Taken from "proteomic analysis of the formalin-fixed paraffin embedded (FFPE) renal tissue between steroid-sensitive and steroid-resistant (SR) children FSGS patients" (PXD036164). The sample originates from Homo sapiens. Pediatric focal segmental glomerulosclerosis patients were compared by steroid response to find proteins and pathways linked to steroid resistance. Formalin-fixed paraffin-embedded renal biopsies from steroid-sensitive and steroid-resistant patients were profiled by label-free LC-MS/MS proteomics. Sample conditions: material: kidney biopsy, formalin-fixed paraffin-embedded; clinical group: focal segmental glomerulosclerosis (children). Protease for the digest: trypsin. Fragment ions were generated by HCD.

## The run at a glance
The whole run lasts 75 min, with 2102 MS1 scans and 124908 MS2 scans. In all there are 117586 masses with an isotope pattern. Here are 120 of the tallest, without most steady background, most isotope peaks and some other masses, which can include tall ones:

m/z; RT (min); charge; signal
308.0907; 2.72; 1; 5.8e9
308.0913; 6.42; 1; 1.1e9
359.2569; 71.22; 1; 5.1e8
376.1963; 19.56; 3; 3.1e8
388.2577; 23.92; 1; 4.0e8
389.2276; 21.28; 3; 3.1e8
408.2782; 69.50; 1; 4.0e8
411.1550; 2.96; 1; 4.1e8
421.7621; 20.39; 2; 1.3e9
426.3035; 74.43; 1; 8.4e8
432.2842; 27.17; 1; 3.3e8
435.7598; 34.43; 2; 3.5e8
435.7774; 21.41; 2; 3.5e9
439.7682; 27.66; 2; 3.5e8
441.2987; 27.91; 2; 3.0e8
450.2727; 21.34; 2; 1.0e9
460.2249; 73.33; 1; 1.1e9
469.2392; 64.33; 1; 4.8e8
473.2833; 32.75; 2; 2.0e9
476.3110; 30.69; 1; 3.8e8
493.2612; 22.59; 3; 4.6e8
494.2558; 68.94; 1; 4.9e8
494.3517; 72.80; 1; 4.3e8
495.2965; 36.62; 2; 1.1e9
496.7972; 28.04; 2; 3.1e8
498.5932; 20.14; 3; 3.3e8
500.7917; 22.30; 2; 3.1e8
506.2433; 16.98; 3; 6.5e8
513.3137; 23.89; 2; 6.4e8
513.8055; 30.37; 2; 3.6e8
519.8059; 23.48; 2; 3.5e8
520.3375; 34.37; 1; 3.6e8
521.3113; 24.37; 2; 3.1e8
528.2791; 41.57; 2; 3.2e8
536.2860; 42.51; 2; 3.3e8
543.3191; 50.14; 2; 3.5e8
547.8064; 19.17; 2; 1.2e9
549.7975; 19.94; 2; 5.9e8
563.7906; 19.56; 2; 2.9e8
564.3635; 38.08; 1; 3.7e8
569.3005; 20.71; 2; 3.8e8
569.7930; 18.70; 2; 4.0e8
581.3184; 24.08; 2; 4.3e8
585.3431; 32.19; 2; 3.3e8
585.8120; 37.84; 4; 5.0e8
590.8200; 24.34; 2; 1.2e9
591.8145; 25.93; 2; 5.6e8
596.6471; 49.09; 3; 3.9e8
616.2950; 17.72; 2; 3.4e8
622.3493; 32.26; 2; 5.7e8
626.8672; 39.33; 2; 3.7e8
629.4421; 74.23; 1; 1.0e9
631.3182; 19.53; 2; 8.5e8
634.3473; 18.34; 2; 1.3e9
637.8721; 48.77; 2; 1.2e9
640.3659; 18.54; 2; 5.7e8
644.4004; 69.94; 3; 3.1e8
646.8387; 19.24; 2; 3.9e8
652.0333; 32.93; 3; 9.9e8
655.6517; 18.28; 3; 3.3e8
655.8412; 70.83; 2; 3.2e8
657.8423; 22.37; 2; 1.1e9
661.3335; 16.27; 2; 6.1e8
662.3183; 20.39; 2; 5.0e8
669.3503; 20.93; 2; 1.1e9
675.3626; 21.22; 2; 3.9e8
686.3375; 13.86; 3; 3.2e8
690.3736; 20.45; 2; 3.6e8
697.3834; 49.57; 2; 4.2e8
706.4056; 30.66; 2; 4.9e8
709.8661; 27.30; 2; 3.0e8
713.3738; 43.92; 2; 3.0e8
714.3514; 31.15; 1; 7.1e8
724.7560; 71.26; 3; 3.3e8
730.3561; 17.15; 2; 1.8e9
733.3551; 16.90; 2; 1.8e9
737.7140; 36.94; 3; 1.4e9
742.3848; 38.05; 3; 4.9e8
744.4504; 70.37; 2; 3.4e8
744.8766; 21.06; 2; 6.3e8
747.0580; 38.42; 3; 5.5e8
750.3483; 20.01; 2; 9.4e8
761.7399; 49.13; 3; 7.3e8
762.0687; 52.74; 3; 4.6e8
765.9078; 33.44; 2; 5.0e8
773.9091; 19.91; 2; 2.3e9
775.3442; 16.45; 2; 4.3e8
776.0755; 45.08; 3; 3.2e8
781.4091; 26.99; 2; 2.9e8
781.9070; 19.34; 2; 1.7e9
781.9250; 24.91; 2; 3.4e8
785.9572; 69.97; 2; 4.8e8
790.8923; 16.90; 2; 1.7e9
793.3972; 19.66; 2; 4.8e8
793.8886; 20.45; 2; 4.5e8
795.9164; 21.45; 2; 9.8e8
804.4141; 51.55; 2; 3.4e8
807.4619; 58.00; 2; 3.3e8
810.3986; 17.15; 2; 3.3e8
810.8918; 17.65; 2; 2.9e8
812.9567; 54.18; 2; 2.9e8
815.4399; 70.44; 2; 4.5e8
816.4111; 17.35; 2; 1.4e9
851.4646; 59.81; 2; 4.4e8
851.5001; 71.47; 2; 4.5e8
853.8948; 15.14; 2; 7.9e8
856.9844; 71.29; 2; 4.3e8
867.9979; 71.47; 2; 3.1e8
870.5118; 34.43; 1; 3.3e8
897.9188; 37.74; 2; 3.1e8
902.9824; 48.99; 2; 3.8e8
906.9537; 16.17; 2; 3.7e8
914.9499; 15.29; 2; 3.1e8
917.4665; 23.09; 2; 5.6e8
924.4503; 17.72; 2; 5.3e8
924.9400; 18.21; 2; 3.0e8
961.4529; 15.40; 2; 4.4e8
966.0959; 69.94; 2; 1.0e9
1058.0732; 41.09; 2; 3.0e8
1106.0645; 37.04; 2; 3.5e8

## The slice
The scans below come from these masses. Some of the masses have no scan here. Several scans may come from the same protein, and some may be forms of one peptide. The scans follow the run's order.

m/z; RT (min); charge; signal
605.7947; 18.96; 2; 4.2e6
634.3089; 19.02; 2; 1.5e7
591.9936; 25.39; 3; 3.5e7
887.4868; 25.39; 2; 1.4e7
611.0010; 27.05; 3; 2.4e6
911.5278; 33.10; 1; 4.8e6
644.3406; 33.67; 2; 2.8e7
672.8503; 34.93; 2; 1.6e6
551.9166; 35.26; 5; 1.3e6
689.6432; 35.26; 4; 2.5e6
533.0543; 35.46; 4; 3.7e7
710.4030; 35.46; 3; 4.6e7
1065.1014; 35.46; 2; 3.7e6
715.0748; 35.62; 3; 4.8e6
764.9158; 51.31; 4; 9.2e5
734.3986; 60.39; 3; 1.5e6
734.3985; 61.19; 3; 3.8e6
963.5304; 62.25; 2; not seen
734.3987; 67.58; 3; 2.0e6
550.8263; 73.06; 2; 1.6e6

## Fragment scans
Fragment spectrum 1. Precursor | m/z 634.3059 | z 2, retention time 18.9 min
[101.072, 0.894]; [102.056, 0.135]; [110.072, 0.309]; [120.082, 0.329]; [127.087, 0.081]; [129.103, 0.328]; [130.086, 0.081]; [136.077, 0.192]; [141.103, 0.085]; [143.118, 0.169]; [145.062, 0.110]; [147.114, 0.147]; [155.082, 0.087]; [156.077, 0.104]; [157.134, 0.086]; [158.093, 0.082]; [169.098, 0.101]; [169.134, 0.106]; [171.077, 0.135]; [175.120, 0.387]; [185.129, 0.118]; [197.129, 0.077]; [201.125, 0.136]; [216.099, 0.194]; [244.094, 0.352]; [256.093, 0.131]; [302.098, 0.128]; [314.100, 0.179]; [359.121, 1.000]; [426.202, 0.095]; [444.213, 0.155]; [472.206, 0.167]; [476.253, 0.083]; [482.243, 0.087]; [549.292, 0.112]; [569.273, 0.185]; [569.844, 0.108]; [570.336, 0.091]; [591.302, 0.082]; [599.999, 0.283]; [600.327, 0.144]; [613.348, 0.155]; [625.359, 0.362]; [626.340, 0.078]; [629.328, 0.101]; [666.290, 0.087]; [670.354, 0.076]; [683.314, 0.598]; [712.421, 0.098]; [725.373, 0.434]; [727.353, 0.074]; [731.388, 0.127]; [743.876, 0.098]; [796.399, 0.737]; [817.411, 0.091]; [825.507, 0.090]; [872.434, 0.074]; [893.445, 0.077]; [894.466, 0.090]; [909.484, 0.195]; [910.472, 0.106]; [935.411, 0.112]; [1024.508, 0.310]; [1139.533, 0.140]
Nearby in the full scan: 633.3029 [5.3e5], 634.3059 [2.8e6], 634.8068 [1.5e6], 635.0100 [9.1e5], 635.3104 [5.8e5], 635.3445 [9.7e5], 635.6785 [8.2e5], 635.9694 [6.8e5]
Ions assigned:
101.07  a1
136.08  immonium Y
145.06  int(SG)
158.09  y1-NH3
175.12  y1
216.10  a2
244.09  b2
359.12  b3
444.21  a4
472.21  b4
482.24  y4
569.27  y5
666.29  y6-NH3
683.31  y6
796.40  y7
909.48  y8
1024.51  y9
1139.53  y10
Assignment: (cam)-ADDIINSSGYR (85%)
From: Acyl-coenzyme A synthetase ACSM2B, mitochondrial (ACSM2B, Q68CK6)

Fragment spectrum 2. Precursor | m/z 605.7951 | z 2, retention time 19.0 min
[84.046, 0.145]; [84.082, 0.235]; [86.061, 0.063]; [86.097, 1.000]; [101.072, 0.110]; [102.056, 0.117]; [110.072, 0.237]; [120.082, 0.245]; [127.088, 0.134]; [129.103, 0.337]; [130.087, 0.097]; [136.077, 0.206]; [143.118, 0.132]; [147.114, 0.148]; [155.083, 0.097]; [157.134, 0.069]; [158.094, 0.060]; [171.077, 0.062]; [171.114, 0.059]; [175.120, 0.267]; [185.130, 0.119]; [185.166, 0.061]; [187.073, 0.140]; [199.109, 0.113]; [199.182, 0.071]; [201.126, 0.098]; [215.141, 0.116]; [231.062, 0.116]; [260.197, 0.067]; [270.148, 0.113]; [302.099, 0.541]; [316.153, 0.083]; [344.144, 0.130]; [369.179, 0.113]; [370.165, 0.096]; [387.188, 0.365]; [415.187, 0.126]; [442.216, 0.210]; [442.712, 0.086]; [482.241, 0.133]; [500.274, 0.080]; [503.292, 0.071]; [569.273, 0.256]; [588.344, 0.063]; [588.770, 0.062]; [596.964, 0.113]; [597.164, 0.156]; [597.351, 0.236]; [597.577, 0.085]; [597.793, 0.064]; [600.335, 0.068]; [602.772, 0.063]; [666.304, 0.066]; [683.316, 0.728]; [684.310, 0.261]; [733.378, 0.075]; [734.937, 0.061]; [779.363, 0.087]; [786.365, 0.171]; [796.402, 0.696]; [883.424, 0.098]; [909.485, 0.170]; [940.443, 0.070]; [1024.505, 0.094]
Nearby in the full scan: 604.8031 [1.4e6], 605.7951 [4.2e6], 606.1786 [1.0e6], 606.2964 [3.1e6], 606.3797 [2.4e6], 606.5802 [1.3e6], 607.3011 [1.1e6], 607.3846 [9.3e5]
Relative to scan 1, the neutral mass is about 57.02 Da lighter. Shared peaks include that scan's y1, y4, y5, y6, y7, y8 and y9. Moved by the same mass: scan 1's b2 to 187.07, b3 to 302.10, b4 to 415.19.
Ions assigned:
86.10  immonium L/I
136.08  immonium Y
158.09  y1-NH3
175.12  y1
187.07  b2
231.06  int(DD)
302.10  b3
387.19  a4
415.19  b4
482.24  y4
569.27  y5
683.32  y6
779.36  y7-NH3
796.40  y7
909.49  y8
1024.51  y9
Assignment: ADDIINSSGYR (99%)
From: Acyl-coenzyme A synthetase ACSM2B, mitochondrial (ACSM2B, Q68CK6)

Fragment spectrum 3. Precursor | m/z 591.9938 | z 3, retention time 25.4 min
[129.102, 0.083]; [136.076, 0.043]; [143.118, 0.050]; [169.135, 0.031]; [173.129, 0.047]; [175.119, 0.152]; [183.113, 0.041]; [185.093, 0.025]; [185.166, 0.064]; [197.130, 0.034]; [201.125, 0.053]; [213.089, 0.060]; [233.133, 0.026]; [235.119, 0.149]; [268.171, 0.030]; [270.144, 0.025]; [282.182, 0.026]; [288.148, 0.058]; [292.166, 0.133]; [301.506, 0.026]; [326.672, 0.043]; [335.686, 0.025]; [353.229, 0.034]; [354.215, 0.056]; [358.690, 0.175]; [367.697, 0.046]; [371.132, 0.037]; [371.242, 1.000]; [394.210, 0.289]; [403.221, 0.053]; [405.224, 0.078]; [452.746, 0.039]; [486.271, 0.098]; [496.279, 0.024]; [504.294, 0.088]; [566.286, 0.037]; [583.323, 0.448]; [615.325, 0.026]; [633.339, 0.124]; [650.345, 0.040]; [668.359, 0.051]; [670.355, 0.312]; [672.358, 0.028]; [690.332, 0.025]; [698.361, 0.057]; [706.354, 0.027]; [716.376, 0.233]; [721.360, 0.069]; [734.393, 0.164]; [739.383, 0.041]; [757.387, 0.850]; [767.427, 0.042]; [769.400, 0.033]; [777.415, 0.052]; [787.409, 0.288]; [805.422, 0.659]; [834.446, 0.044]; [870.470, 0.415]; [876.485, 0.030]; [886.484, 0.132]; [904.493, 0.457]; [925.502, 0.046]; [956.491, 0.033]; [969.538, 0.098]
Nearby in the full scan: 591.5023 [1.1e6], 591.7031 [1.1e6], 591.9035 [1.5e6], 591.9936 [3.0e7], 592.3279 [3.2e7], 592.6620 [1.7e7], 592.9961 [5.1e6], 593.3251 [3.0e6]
Ions assigned:
169.14  int(PV-CO)
173.13  int(IS-CO)
175.12  y1
183.11  int(IS-H2O)
185.09  int(SP)
197.13  int(PV)
201.13  int(IS)
213.09  int(PD)
235.12  b2
288.15  b3-H2O
292.17  y5++
326.67  y6-H2O++
335.69  y6++
353.23  y3-H2O
354.22  y3-NH3
358.69  b7-H2O++
367.70  b7++
371.24  y3
394.21  b8-H2O++
403.22  b8++
405.22  b4
452.75  b9++
486.27  y4
496.28  int(PAVVE)
504.29  b5
566.29  y5-NH3
583.32  y5
615.33  b6-H2O
633.34  b6
670.36  y6
716.38  b7-H2O
734.39  b7
739.38  y7-H2O
757.39  y7
787.41  b8-H2O
805.42  b8
870.47  y8
886.48  b9-H2O
904.49  b9
969.54  y9
Assignment: HPAVVETAVISSPDPVR (99%)
From: Acyl-coenzyme A synthetase ACSM2B, mitochondrial (ACSM2B, Q68CK6) (or a close relative)

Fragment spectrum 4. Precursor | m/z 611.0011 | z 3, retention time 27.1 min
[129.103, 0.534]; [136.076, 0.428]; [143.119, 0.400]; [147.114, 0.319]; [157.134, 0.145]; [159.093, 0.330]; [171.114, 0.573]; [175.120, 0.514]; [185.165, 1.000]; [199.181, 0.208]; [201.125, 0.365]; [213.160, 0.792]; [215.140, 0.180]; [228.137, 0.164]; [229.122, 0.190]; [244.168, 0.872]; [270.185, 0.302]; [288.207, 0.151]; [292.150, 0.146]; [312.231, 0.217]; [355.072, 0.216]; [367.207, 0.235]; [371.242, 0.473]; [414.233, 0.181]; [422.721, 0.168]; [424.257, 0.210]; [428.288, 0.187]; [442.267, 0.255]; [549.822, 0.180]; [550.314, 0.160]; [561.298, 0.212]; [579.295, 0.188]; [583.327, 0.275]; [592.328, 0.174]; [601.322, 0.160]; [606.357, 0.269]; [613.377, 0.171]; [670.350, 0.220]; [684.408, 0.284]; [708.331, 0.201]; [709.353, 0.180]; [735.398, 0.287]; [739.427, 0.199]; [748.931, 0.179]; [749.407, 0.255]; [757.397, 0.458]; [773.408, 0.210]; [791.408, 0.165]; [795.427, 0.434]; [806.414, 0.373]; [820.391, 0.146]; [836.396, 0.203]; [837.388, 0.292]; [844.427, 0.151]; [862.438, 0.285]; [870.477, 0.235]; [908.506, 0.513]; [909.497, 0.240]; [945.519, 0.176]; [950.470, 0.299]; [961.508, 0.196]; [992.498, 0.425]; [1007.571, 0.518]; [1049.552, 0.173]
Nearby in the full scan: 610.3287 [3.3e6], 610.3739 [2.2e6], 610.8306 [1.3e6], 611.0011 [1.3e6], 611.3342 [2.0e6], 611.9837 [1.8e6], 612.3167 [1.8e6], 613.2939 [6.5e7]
Ions assigned:
175.12  y1
371.24  y3
422.72  b8-H2O++
583.33  y5
670.35  y6
757.40  y7
773.41  b7-H2O
791.41  b7
844.43  b8-H2O
862.44  b8
870.48  y8
961.51  b9
Assignment: H(cam)PAVVETAVISSPDPVR (45%); else (cam)-HPAVVETAVISSPDPVR (15%); else HPAVVE(cam)TAVISSPDPVR (10%)
From: Acyl-coenzyme A synthetase ACSM2B, mitochondrial (ACSM2B, Q68CK6) (or a close relative), if the peptide is right

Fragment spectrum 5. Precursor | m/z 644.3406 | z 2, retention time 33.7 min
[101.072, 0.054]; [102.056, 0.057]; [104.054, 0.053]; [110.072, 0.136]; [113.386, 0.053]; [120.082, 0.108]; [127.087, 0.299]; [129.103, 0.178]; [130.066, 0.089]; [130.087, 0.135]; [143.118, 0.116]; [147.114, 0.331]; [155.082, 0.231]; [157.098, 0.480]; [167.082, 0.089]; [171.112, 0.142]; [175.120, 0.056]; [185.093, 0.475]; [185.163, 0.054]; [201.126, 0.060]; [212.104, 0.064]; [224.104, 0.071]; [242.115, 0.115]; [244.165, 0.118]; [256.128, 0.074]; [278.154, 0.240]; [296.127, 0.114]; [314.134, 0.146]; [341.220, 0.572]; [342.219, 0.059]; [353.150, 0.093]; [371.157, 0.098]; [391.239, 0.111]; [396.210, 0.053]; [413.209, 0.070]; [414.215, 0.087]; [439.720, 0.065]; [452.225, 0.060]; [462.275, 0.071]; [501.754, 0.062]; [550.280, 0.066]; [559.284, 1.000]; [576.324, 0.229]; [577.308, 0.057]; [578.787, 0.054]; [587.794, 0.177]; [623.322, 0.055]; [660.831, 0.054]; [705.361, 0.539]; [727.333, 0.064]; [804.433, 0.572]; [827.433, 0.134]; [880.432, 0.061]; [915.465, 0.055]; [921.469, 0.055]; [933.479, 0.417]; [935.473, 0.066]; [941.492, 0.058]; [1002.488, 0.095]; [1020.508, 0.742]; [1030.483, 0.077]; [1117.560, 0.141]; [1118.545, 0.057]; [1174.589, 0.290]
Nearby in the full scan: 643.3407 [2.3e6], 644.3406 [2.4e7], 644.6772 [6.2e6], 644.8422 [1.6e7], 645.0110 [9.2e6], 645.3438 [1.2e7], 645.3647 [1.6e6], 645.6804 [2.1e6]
Ions assigned:
102.06  immonium E
104.05  immonium M
127.09  int(GP-CO)
129.10  y1-H2O
130.09  y1-NH3
143.12  a2
147.11  y1
155.08  int(GP)
157.10  int(PS-CO)
167.08  int(PS-H2O)
171.11  b2
185.09  int(PS)
224.10  int(GPS-H2O)
242.12  int(GPS)
278.15  y2
296.13  int(PSE-H2O)
314.13  int(PSE)
371.16  int(GPSE)
391.24  y3
462.28  y4
501.75  y9-H2O++
550.28  y10-H2O++
559.28  y10++
576.32  y5
578.79  y11-H2O++
587.79  y11++
705.36  y6
804.43  y7
915.47  y8-H2O
933.48  y8
1002.49  y9-H2O
1020.51  y9
1117.56  y10
1174.59  y11
Assignment: IGPSEVENALMK (99%)
From: Acyl-coenzyme A synthetase ACSM2B, mitochondrial (ACSM2B, Q68CK6)

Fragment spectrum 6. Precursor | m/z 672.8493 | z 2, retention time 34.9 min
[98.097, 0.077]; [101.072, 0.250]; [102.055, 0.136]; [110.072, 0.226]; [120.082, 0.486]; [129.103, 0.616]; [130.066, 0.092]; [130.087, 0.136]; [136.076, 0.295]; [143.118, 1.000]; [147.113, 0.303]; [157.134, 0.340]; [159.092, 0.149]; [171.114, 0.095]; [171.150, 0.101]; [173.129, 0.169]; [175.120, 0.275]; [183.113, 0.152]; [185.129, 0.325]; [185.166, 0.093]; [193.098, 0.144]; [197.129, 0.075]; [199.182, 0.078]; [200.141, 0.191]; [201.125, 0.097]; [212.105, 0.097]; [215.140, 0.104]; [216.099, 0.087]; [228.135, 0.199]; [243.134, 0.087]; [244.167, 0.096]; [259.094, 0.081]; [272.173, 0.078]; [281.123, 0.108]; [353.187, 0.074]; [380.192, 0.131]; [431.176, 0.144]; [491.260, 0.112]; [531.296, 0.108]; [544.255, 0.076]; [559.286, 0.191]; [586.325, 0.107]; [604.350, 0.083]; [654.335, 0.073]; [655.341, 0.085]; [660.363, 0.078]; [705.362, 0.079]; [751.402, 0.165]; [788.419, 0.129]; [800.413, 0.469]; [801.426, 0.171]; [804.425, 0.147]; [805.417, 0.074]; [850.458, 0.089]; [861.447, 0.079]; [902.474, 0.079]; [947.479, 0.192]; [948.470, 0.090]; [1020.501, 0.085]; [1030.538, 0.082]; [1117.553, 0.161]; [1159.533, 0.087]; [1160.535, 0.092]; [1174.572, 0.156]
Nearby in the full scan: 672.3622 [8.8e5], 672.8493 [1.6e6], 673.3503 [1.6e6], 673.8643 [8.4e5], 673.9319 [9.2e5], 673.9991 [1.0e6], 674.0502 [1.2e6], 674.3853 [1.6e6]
Against scan 5, this peptide measures about 57.02 Da heavier. Recurring here: that scan's y1, y6, y7, y9, y10, y10++ and y11. Moved by the same mass: that scan's b2 to 228.14.
Ions assigned:
102.06  immonium E
129.10  y1-H2O
130.09  y1-NH3
143.12  a1
147.11  y1
171.11  b1
200.14  a2
228.14  b2
353.19  y6++
559.29  y10++
705.36  y6
804.43  y7
1020.50  y9
1117.55  y10
1174.57  y11
Assignment: (cam)-IGPSEVENALMK (85%)
From: Acyl-coenzyme A synthetase ACSM2B, mitochondrial (ACSM2B, Q68CK6)

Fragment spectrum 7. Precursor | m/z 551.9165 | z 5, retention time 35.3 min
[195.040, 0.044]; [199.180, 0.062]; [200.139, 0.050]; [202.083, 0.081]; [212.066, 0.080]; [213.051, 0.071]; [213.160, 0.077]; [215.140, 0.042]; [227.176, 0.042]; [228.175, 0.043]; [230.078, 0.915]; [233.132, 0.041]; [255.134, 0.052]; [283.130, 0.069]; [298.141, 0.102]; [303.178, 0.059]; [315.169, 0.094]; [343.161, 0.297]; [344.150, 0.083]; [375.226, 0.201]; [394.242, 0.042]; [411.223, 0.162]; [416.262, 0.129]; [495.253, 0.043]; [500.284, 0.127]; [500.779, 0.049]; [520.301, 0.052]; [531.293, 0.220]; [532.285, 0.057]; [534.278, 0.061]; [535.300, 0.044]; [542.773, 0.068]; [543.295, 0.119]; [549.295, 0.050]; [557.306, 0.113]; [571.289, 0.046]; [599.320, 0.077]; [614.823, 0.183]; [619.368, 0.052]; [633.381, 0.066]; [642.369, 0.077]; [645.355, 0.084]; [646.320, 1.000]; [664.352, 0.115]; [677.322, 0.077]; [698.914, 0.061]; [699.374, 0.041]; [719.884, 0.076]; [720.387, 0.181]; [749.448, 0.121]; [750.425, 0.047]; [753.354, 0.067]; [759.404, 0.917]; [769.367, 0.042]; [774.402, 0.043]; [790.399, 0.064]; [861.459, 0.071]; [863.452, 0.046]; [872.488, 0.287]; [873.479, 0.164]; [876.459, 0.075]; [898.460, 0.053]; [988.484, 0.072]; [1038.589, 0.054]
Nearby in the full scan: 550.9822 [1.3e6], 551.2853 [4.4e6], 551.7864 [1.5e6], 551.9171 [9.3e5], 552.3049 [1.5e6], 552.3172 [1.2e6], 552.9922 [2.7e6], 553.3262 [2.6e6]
Ions assigned:
228.18  b2
614.82  y11++
633.38  b12++
645.36  y6
664.35  y12++
774.40  y14++
Assignment: VKPIRPIGIFSGYVENPDKTAANIR (90%)
From: Acyl-coenzyme A synthetase ACSM2B, mitochondrial (ACSM2B, Q68CK6)
Another precursor seems to contribute: DNLLDDLQR/2 at m/z 551.29, with b2 230.08, y2 303.18, b3 343.16, y3 416.26, y4 531.29, y5 646.32, y6 759.40, y7 872.49

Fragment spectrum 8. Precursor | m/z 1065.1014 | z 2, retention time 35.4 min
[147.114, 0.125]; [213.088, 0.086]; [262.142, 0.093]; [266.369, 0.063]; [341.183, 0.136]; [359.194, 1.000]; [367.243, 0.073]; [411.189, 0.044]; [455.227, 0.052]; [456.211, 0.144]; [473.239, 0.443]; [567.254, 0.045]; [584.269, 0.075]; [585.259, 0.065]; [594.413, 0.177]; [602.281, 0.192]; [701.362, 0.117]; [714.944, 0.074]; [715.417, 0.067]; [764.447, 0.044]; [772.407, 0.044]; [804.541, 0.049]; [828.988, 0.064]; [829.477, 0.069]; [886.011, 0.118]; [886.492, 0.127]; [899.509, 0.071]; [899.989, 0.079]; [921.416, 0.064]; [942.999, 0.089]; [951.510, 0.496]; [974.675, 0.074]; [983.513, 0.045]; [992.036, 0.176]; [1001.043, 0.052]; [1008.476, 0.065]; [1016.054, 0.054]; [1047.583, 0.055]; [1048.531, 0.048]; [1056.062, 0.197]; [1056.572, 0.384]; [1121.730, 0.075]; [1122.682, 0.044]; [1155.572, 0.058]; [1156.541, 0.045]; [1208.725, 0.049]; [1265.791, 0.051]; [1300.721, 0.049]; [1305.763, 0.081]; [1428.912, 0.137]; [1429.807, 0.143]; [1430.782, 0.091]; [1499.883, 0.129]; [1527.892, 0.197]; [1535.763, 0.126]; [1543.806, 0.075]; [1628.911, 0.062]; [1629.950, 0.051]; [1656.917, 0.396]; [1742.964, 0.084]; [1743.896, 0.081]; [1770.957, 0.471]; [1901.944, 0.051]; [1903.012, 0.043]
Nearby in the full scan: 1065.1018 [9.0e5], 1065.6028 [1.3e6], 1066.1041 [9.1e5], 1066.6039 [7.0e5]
Ions assigned:
147.11  y1
213.09  int(PD)
262.14  y2
341.18  y3-H2O
359.19  y3
455.23  y4-H2O
456.21  y4-NH3
473.24  y4
584.27  y5-H2O
585.26  y5-NH3
594.41  b5
602.28  y5
764.45  b14++
804.54  b7
828.99  b15++
886.01  b16++
921.42  y8
943.00  y17-NH3++
951.51  y17++
983.51  b18-NH3++
992.04  b18++
1008.48  y9
1056.57  prec-NH3++
1121.73  b10
1265.79  b12
1527.89  b14
1535.76  y14
1656.92  b15
1770.96  b16
Assignment: VKPIRPIGIFSGYVENPDK (99%)
From: Acyl-coenzyme A synthetase ACSM2B, mitochondrial (ACSM2B, Q68CK6)

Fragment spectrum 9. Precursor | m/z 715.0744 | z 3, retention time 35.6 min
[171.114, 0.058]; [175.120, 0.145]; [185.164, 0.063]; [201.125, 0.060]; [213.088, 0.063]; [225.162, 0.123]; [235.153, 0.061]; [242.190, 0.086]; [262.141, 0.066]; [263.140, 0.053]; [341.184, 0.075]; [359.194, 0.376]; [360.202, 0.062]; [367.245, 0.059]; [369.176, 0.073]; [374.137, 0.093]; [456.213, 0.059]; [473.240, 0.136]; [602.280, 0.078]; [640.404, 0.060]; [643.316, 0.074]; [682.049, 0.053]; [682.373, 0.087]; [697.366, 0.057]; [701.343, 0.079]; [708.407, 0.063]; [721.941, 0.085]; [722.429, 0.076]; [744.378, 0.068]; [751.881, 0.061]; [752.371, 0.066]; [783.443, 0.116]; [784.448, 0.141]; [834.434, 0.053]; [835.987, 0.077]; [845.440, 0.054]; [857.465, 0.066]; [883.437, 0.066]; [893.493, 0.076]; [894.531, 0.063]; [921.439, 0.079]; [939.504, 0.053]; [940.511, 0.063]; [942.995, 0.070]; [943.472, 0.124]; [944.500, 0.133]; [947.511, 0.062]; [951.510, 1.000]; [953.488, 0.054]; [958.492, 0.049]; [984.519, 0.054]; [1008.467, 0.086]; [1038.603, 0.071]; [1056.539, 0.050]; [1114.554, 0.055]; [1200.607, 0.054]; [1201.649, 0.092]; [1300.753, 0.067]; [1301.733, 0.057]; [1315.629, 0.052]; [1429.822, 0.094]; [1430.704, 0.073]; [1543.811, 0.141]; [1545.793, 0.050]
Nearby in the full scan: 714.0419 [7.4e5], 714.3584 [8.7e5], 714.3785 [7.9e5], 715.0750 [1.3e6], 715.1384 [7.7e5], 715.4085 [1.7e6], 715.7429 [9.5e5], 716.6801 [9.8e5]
Relative to scan 8, the neutral mass is about 14.01 Da heavier. The peaks in common include scan 8's y2, y3, y4, y5, y9 and y17++. Shifted by that mass, divided by the ion's charge: scan 8's b15++ to 835.99.
Ions assigned:
171.11  int(IG)
213.09  int(PD)
225.16  b2-NH3
242.19  b2
262.14  y2
263.14  int(YV)
341.18  y3-H2O
359.19  y3
367.25  int(PIR)
456.21  y4-NH3
473.24  y4
602.28  y5
640.40  b12++
682.05  y18+++
701.34  y6
721.94  b13++
835.99  b15++
921.44  y8
943.00  y17-NH3++
951.51  y17++
1008.47  y9
Assignment: VK(me)PIRPIGIFSGYVENPDK (90%)
From: Acyl-coenzyme A synthetase ACSM2B, mitochondrial (ACSM2B, Q68CK6)

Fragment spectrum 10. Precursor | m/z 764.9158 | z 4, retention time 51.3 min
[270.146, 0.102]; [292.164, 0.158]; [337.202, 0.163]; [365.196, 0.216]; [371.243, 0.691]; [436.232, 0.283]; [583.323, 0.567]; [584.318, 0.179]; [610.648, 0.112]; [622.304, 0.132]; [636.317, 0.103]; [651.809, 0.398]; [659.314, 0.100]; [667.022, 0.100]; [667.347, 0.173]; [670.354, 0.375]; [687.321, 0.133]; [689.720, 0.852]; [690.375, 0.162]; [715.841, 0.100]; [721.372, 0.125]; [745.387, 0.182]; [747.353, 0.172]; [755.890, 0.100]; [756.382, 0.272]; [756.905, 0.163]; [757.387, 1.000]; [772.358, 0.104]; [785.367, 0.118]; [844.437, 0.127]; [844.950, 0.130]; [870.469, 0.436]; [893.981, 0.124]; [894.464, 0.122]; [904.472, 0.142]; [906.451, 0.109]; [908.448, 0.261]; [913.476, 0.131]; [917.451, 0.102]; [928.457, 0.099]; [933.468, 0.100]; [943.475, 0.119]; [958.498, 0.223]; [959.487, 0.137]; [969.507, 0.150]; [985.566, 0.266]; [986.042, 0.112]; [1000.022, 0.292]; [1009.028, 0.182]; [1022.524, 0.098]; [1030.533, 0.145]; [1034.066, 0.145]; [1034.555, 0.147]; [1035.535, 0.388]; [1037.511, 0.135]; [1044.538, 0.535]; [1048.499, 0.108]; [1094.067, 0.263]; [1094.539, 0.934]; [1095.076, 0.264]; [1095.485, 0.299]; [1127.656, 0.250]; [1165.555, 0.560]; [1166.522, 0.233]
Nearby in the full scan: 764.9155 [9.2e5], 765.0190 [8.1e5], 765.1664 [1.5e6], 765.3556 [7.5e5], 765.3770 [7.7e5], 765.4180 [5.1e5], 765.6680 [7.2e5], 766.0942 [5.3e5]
Ions assigned:
292.16  y5++
371.24  y3
583.32  y5
670.35  y6
757.39  y7
844.44  b16++
870.47  y8
893.98  b17++
958.50  b18++
1000.02  b19-H2O++
1009.03  b19++
1035.54  b20-H2O++
1044.54  b20++
1094.07  b21++
Assignment: IGPSEVENALMK(me)HPAVVETAVISSPDPVR (20%); else IGPSE(me)VENALMKHPAVVETAVISSPDPVR (5%); else IGPSEVE(me)NALMKHPAVVETAVISSPDPVR (5%)
From: Acyl-coenzyme A synthetase ACSM2B, mitochondrial (ACSM2B, Q68CK6), if the peptide is right

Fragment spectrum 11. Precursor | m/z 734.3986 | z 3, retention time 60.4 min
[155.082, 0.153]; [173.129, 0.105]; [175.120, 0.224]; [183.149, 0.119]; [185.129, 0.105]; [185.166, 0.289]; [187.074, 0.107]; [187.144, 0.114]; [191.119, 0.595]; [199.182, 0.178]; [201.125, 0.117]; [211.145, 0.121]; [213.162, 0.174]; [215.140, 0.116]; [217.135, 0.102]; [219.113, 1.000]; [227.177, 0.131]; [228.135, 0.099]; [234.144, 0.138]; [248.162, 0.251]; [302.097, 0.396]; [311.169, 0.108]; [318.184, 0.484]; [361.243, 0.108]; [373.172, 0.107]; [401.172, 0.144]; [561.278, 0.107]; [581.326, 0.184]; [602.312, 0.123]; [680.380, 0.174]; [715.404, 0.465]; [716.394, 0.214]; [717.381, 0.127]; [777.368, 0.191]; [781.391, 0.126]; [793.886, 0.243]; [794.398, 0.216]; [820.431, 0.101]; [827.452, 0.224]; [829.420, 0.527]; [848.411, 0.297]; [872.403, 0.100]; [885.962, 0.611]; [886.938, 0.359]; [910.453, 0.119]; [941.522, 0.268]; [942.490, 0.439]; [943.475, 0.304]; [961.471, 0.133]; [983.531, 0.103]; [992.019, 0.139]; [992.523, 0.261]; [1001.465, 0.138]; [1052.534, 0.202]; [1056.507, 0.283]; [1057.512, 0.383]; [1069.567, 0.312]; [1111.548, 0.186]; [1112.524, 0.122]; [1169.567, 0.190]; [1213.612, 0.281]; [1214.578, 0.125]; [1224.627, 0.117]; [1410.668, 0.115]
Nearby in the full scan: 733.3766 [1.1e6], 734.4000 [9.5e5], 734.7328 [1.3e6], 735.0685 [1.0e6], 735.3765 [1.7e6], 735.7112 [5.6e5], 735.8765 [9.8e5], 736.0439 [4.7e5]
Ions assigned:
191.12  a2
219.11  b2
248.16  y2
318.18  b3
361.24  y3
715.40  y6
793.89  y13++
829.42  y14++
848.41  b15-NH3++
885.96  y15++
942.49  y16++
983.53  y17-NH3++
992.02  y17++
992.52  y17++ 13C
1111.55  y9
1224.63  y10
Assignment: AFVILASQFLSH(cam)DPEQLTK (65%); else AFVILASQFLSHD(cam)PEQLTK (5%)
From: Acyl-coenzyme A synthetase ACSM2B, mitochondrial (ACSM2B, Q68CK6), if the peptide is right

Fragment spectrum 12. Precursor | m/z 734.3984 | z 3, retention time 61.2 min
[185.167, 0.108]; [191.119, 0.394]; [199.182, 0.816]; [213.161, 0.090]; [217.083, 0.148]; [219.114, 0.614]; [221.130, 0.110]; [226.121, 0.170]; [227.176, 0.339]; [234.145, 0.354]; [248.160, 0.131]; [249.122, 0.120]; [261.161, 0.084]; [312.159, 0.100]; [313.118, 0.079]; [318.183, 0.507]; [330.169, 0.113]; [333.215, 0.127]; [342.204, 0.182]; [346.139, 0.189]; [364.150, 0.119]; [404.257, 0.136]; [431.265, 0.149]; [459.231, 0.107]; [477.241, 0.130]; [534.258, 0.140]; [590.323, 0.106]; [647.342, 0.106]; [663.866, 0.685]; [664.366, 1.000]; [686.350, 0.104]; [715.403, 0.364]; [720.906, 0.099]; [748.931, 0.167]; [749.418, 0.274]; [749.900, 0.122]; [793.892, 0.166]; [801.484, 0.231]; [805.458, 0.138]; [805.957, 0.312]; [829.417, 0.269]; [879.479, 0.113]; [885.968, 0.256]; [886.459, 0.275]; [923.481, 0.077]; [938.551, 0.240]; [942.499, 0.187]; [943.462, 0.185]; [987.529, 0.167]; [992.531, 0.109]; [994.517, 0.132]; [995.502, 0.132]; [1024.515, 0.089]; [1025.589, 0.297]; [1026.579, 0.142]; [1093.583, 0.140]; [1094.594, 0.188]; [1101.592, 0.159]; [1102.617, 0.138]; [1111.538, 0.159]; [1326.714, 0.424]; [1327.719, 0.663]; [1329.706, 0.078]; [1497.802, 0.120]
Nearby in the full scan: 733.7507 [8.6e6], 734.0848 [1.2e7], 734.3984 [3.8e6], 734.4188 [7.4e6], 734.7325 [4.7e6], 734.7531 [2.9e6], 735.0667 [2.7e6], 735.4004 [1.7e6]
Ions assigned:
191.12  a2
219.11  b2
248.16  y2
318.18  b3
431.27  b4
686.35  y11++
715.40  y6
793.89  y13++
829.42  y14++
885.97  y15++
942.50  y16++
1024.52  y8
1111.54  y9
Assignment: AFVILASQFLSH(cam)DPEQLTK (65%); else AFVILASQFLSHD(cam)PEQLTK (5%)
From: Acyl-coenzyme A synthetase ACSM2B, mitochondrial (ACSM2B, Q68CK6), if the peptide is right

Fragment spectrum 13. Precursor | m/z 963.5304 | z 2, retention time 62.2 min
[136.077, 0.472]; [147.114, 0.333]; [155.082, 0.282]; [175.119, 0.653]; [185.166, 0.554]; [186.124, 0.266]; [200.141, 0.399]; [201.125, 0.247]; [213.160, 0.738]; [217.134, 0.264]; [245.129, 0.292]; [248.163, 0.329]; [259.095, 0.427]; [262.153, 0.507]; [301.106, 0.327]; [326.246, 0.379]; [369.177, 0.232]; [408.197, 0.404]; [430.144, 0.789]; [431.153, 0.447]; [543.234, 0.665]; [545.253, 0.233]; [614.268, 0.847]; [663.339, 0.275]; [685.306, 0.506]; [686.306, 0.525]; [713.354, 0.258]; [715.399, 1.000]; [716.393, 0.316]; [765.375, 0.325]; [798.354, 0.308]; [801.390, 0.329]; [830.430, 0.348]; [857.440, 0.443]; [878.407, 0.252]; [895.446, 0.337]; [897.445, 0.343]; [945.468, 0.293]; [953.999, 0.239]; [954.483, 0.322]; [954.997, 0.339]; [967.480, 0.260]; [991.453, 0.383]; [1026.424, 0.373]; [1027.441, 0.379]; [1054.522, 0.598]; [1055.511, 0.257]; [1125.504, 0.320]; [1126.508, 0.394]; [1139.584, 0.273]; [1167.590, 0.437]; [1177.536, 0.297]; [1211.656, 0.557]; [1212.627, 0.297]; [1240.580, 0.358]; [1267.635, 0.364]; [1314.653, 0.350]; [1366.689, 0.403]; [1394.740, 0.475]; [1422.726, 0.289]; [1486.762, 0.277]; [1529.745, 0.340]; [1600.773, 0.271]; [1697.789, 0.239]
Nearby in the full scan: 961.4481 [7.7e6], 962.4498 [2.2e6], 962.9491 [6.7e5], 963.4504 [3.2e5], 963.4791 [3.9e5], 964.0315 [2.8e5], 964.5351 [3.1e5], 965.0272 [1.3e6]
Ions assigned:
147.11  y1
185.17  a2
213.16  b2
248.16  y2
326.25  b3
713.35  y12-NH3++
715.40  y6
765.38  y13++
830.43  y7
857.44  y15++
955.00  prec-NH3++
967.48  y8
1054.52  y9
1167.59  y10
1211.66  b11
1314.65  y11
1529.75  y13
1600.77  y14
Assignment: VILASQFLSHDPEQLTK (99%)
From: Acyl-coenzyme A synthetase ACSM2B, mitochondrial (ACSM2B, Q68CK6)

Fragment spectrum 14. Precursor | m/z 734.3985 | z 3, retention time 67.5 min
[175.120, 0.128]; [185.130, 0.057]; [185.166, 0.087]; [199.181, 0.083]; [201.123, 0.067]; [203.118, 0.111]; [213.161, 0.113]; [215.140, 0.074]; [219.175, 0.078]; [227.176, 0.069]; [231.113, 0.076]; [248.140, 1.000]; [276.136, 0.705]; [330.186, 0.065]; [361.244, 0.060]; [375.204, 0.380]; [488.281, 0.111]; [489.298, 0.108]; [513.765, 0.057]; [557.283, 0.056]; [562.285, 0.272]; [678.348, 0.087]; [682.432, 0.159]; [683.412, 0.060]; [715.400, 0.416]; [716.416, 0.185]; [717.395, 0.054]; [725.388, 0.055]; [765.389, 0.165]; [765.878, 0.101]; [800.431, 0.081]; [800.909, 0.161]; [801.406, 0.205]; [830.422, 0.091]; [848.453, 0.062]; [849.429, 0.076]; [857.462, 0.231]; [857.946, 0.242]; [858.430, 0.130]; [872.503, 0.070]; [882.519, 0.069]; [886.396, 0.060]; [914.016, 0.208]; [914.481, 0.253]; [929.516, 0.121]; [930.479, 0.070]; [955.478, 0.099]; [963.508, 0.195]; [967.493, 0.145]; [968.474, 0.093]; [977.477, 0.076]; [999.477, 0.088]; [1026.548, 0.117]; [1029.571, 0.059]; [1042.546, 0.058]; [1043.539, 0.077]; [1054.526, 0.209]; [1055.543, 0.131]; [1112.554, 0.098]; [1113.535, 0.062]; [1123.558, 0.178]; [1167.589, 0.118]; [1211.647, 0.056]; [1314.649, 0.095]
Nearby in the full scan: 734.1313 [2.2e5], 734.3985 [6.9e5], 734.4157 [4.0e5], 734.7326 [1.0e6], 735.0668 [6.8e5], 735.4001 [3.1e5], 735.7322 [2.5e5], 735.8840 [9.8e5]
Relative to scan 13, this peptide measures about 275.13 Da heavier. The peaks in common include scan 13's y6, y7, y8, y9, y10, y11 and y13++. Shifted by that mass: that scan's b2 to 488.28 (b4 here).
Ions assigned:
185.13  int(LA)
185.17  int(VI-CO)
199.18  int(IL-CO)
201.12  int(LS)
213.16  int(VI)
215.14  int(LT)
227.18  int(IL)
248.14  a2
276.14  b2
361.24  y3
375.20  b3
488.28  b4
489.30  y4
715.40  y6
765.39  y13++
800.91  y14++
801.41  y14++ 13C
830.42  y7
848.45  y15-H2O++
963.51  y17++
967.49  y8
1054.53  y9
1167.59  y10
1314.65  y11
Assignment: (cam)-AFVILASQFLSHDPEQLTK (70%)
From: Acyl-coenzyme A synthetase ACSM2B, mitochondrial (ACSM2B, Q68CK6), if the peptide is right

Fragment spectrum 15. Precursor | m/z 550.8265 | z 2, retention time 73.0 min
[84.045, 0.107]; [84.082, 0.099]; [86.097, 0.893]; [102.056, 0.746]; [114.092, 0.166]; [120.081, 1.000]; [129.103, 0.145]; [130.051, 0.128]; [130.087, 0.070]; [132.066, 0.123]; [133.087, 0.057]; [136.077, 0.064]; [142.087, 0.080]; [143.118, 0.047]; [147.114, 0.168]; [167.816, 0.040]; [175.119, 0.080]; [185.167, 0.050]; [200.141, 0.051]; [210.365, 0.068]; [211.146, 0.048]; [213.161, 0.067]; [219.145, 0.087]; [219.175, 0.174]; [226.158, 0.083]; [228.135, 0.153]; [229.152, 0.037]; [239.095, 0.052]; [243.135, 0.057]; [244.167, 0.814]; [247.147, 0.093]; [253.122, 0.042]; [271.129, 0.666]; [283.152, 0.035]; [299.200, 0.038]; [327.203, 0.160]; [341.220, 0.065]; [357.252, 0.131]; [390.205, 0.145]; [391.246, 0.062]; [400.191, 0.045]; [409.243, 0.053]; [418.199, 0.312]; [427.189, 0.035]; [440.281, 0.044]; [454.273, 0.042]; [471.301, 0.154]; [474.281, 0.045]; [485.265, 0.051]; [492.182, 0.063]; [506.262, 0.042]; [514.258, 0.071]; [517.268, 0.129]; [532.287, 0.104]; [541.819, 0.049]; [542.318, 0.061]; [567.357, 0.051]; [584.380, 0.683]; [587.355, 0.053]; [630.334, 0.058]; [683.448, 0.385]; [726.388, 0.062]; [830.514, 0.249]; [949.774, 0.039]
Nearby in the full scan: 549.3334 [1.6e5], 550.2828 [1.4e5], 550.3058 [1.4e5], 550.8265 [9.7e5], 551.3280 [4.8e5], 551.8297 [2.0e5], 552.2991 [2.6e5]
Ions assigned:
84.05  immonium E-H2O
84.08  immonium K-NH3
86.10  immonium L/I
102.06  immonium E
114.09  a1
120.08  immonium F
129.10  y1-H2O
130.09  y1-NH3
142.09  b1
147.11  y1
185.17  int(VL-CO)
200.14  int(LN-CO)
211.15  int(LP)
213.16  int(VL)
226.16  y2-H2O
228.14  int(LN)
243.14  a2
244.17  y2
247.15  int(FV)
253.12  b2-H2O
271.13  b2
327.20  int(VLN)
341.22  int(LNL)
357.25  y3
390.21  a3
400.19  b3-H2O
418.20  b3
454.27  y4-NH3
517.27  b4
541.82  prec-H2O++
542.32  prec-H2O++ 13C
567.36  y5-NH3
584.38  y5
683.45  y6
726.39  b6-H2O
830.51  y7
Assignment: (fo)-IEFVLNLPK (85%)
From: Acyl-coenzyme A synthetase ACSM2B, mitochondrial (ACSM2B, Q68CK6) (or a close relative)

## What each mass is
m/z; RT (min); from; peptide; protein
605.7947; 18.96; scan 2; ADDIINSSGYR; ACSM2B
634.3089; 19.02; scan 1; (cam)-ADDIINSSGYR; ACSM2B
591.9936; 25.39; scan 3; HPAVVETAVISSPDPVR; ACSM2B (or a close relative)
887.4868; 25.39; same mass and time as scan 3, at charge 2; HPAVVETAVISSPDPVR; ACSM2B (or a close relative)
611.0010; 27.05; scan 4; H(cam)PAVVETAVISSPDPVR (only a guess); ACSM2B (or a close relative), if the peptide is right
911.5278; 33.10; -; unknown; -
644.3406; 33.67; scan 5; IGPSEVENALMK; ACSM2B
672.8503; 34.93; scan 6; (cam)-IGPSEVENALMK; ACSM2B
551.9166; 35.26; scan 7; VKPIRPIGIFSGYVENPDKTAANIR; ACSM2B
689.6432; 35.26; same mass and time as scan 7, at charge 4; VKPIRPIGIFSGYVENPDKTAANIR; ACSM2B
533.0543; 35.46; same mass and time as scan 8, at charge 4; VKPIRPIGIFSGYVENPDK; ACSM2B
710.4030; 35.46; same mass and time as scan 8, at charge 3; VKPIRPIGIFSGYVENPDK; ACSM2B
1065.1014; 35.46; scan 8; VKPIRPIGIFSGYVENPDK; ACSM2B
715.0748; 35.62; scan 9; VK(me)PIRPIGIFSGYVENPDK; ACSM2B
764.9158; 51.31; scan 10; IGPSEVENALMK(me)HPAVVETAVISSPDPVR (only a guess); ACSM2B, if the peptide is right
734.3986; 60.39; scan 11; AFVILASQFLSH(cam)DPEQLTK (uncertain); ACSM2B, if the peptide is right
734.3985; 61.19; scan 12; AFVILASQFLSH(cam)DPEQLTK (uncertain); ACSM2B, if the peptide is right
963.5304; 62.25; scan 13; VILASQFLSHDPEQLTK; ACSM2B
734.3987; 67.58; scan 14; (cam)-AFVILASQFLSHDPEQLTK (uncertain); ACSM2B, if the peptide is right
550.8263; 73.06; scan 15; (fo)-IEFVLNLPK; ACSM2B (or a close relative)

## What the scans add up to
- Scans 1, 2, 3, 5, 6, 7, 8, 9, 13 and 15: 7 peptides of Acyl-coenzyme A synthetase ACSM2B, mitochondrial (ACSM2B, Q68CK6). These scans cover residues 414-438, 462-501, 509-525 and 544-552 of its 577 residues. 2 of the peptides could also come from a close relative. Scans 4, 10, 11, 12 and 14 may belong here too.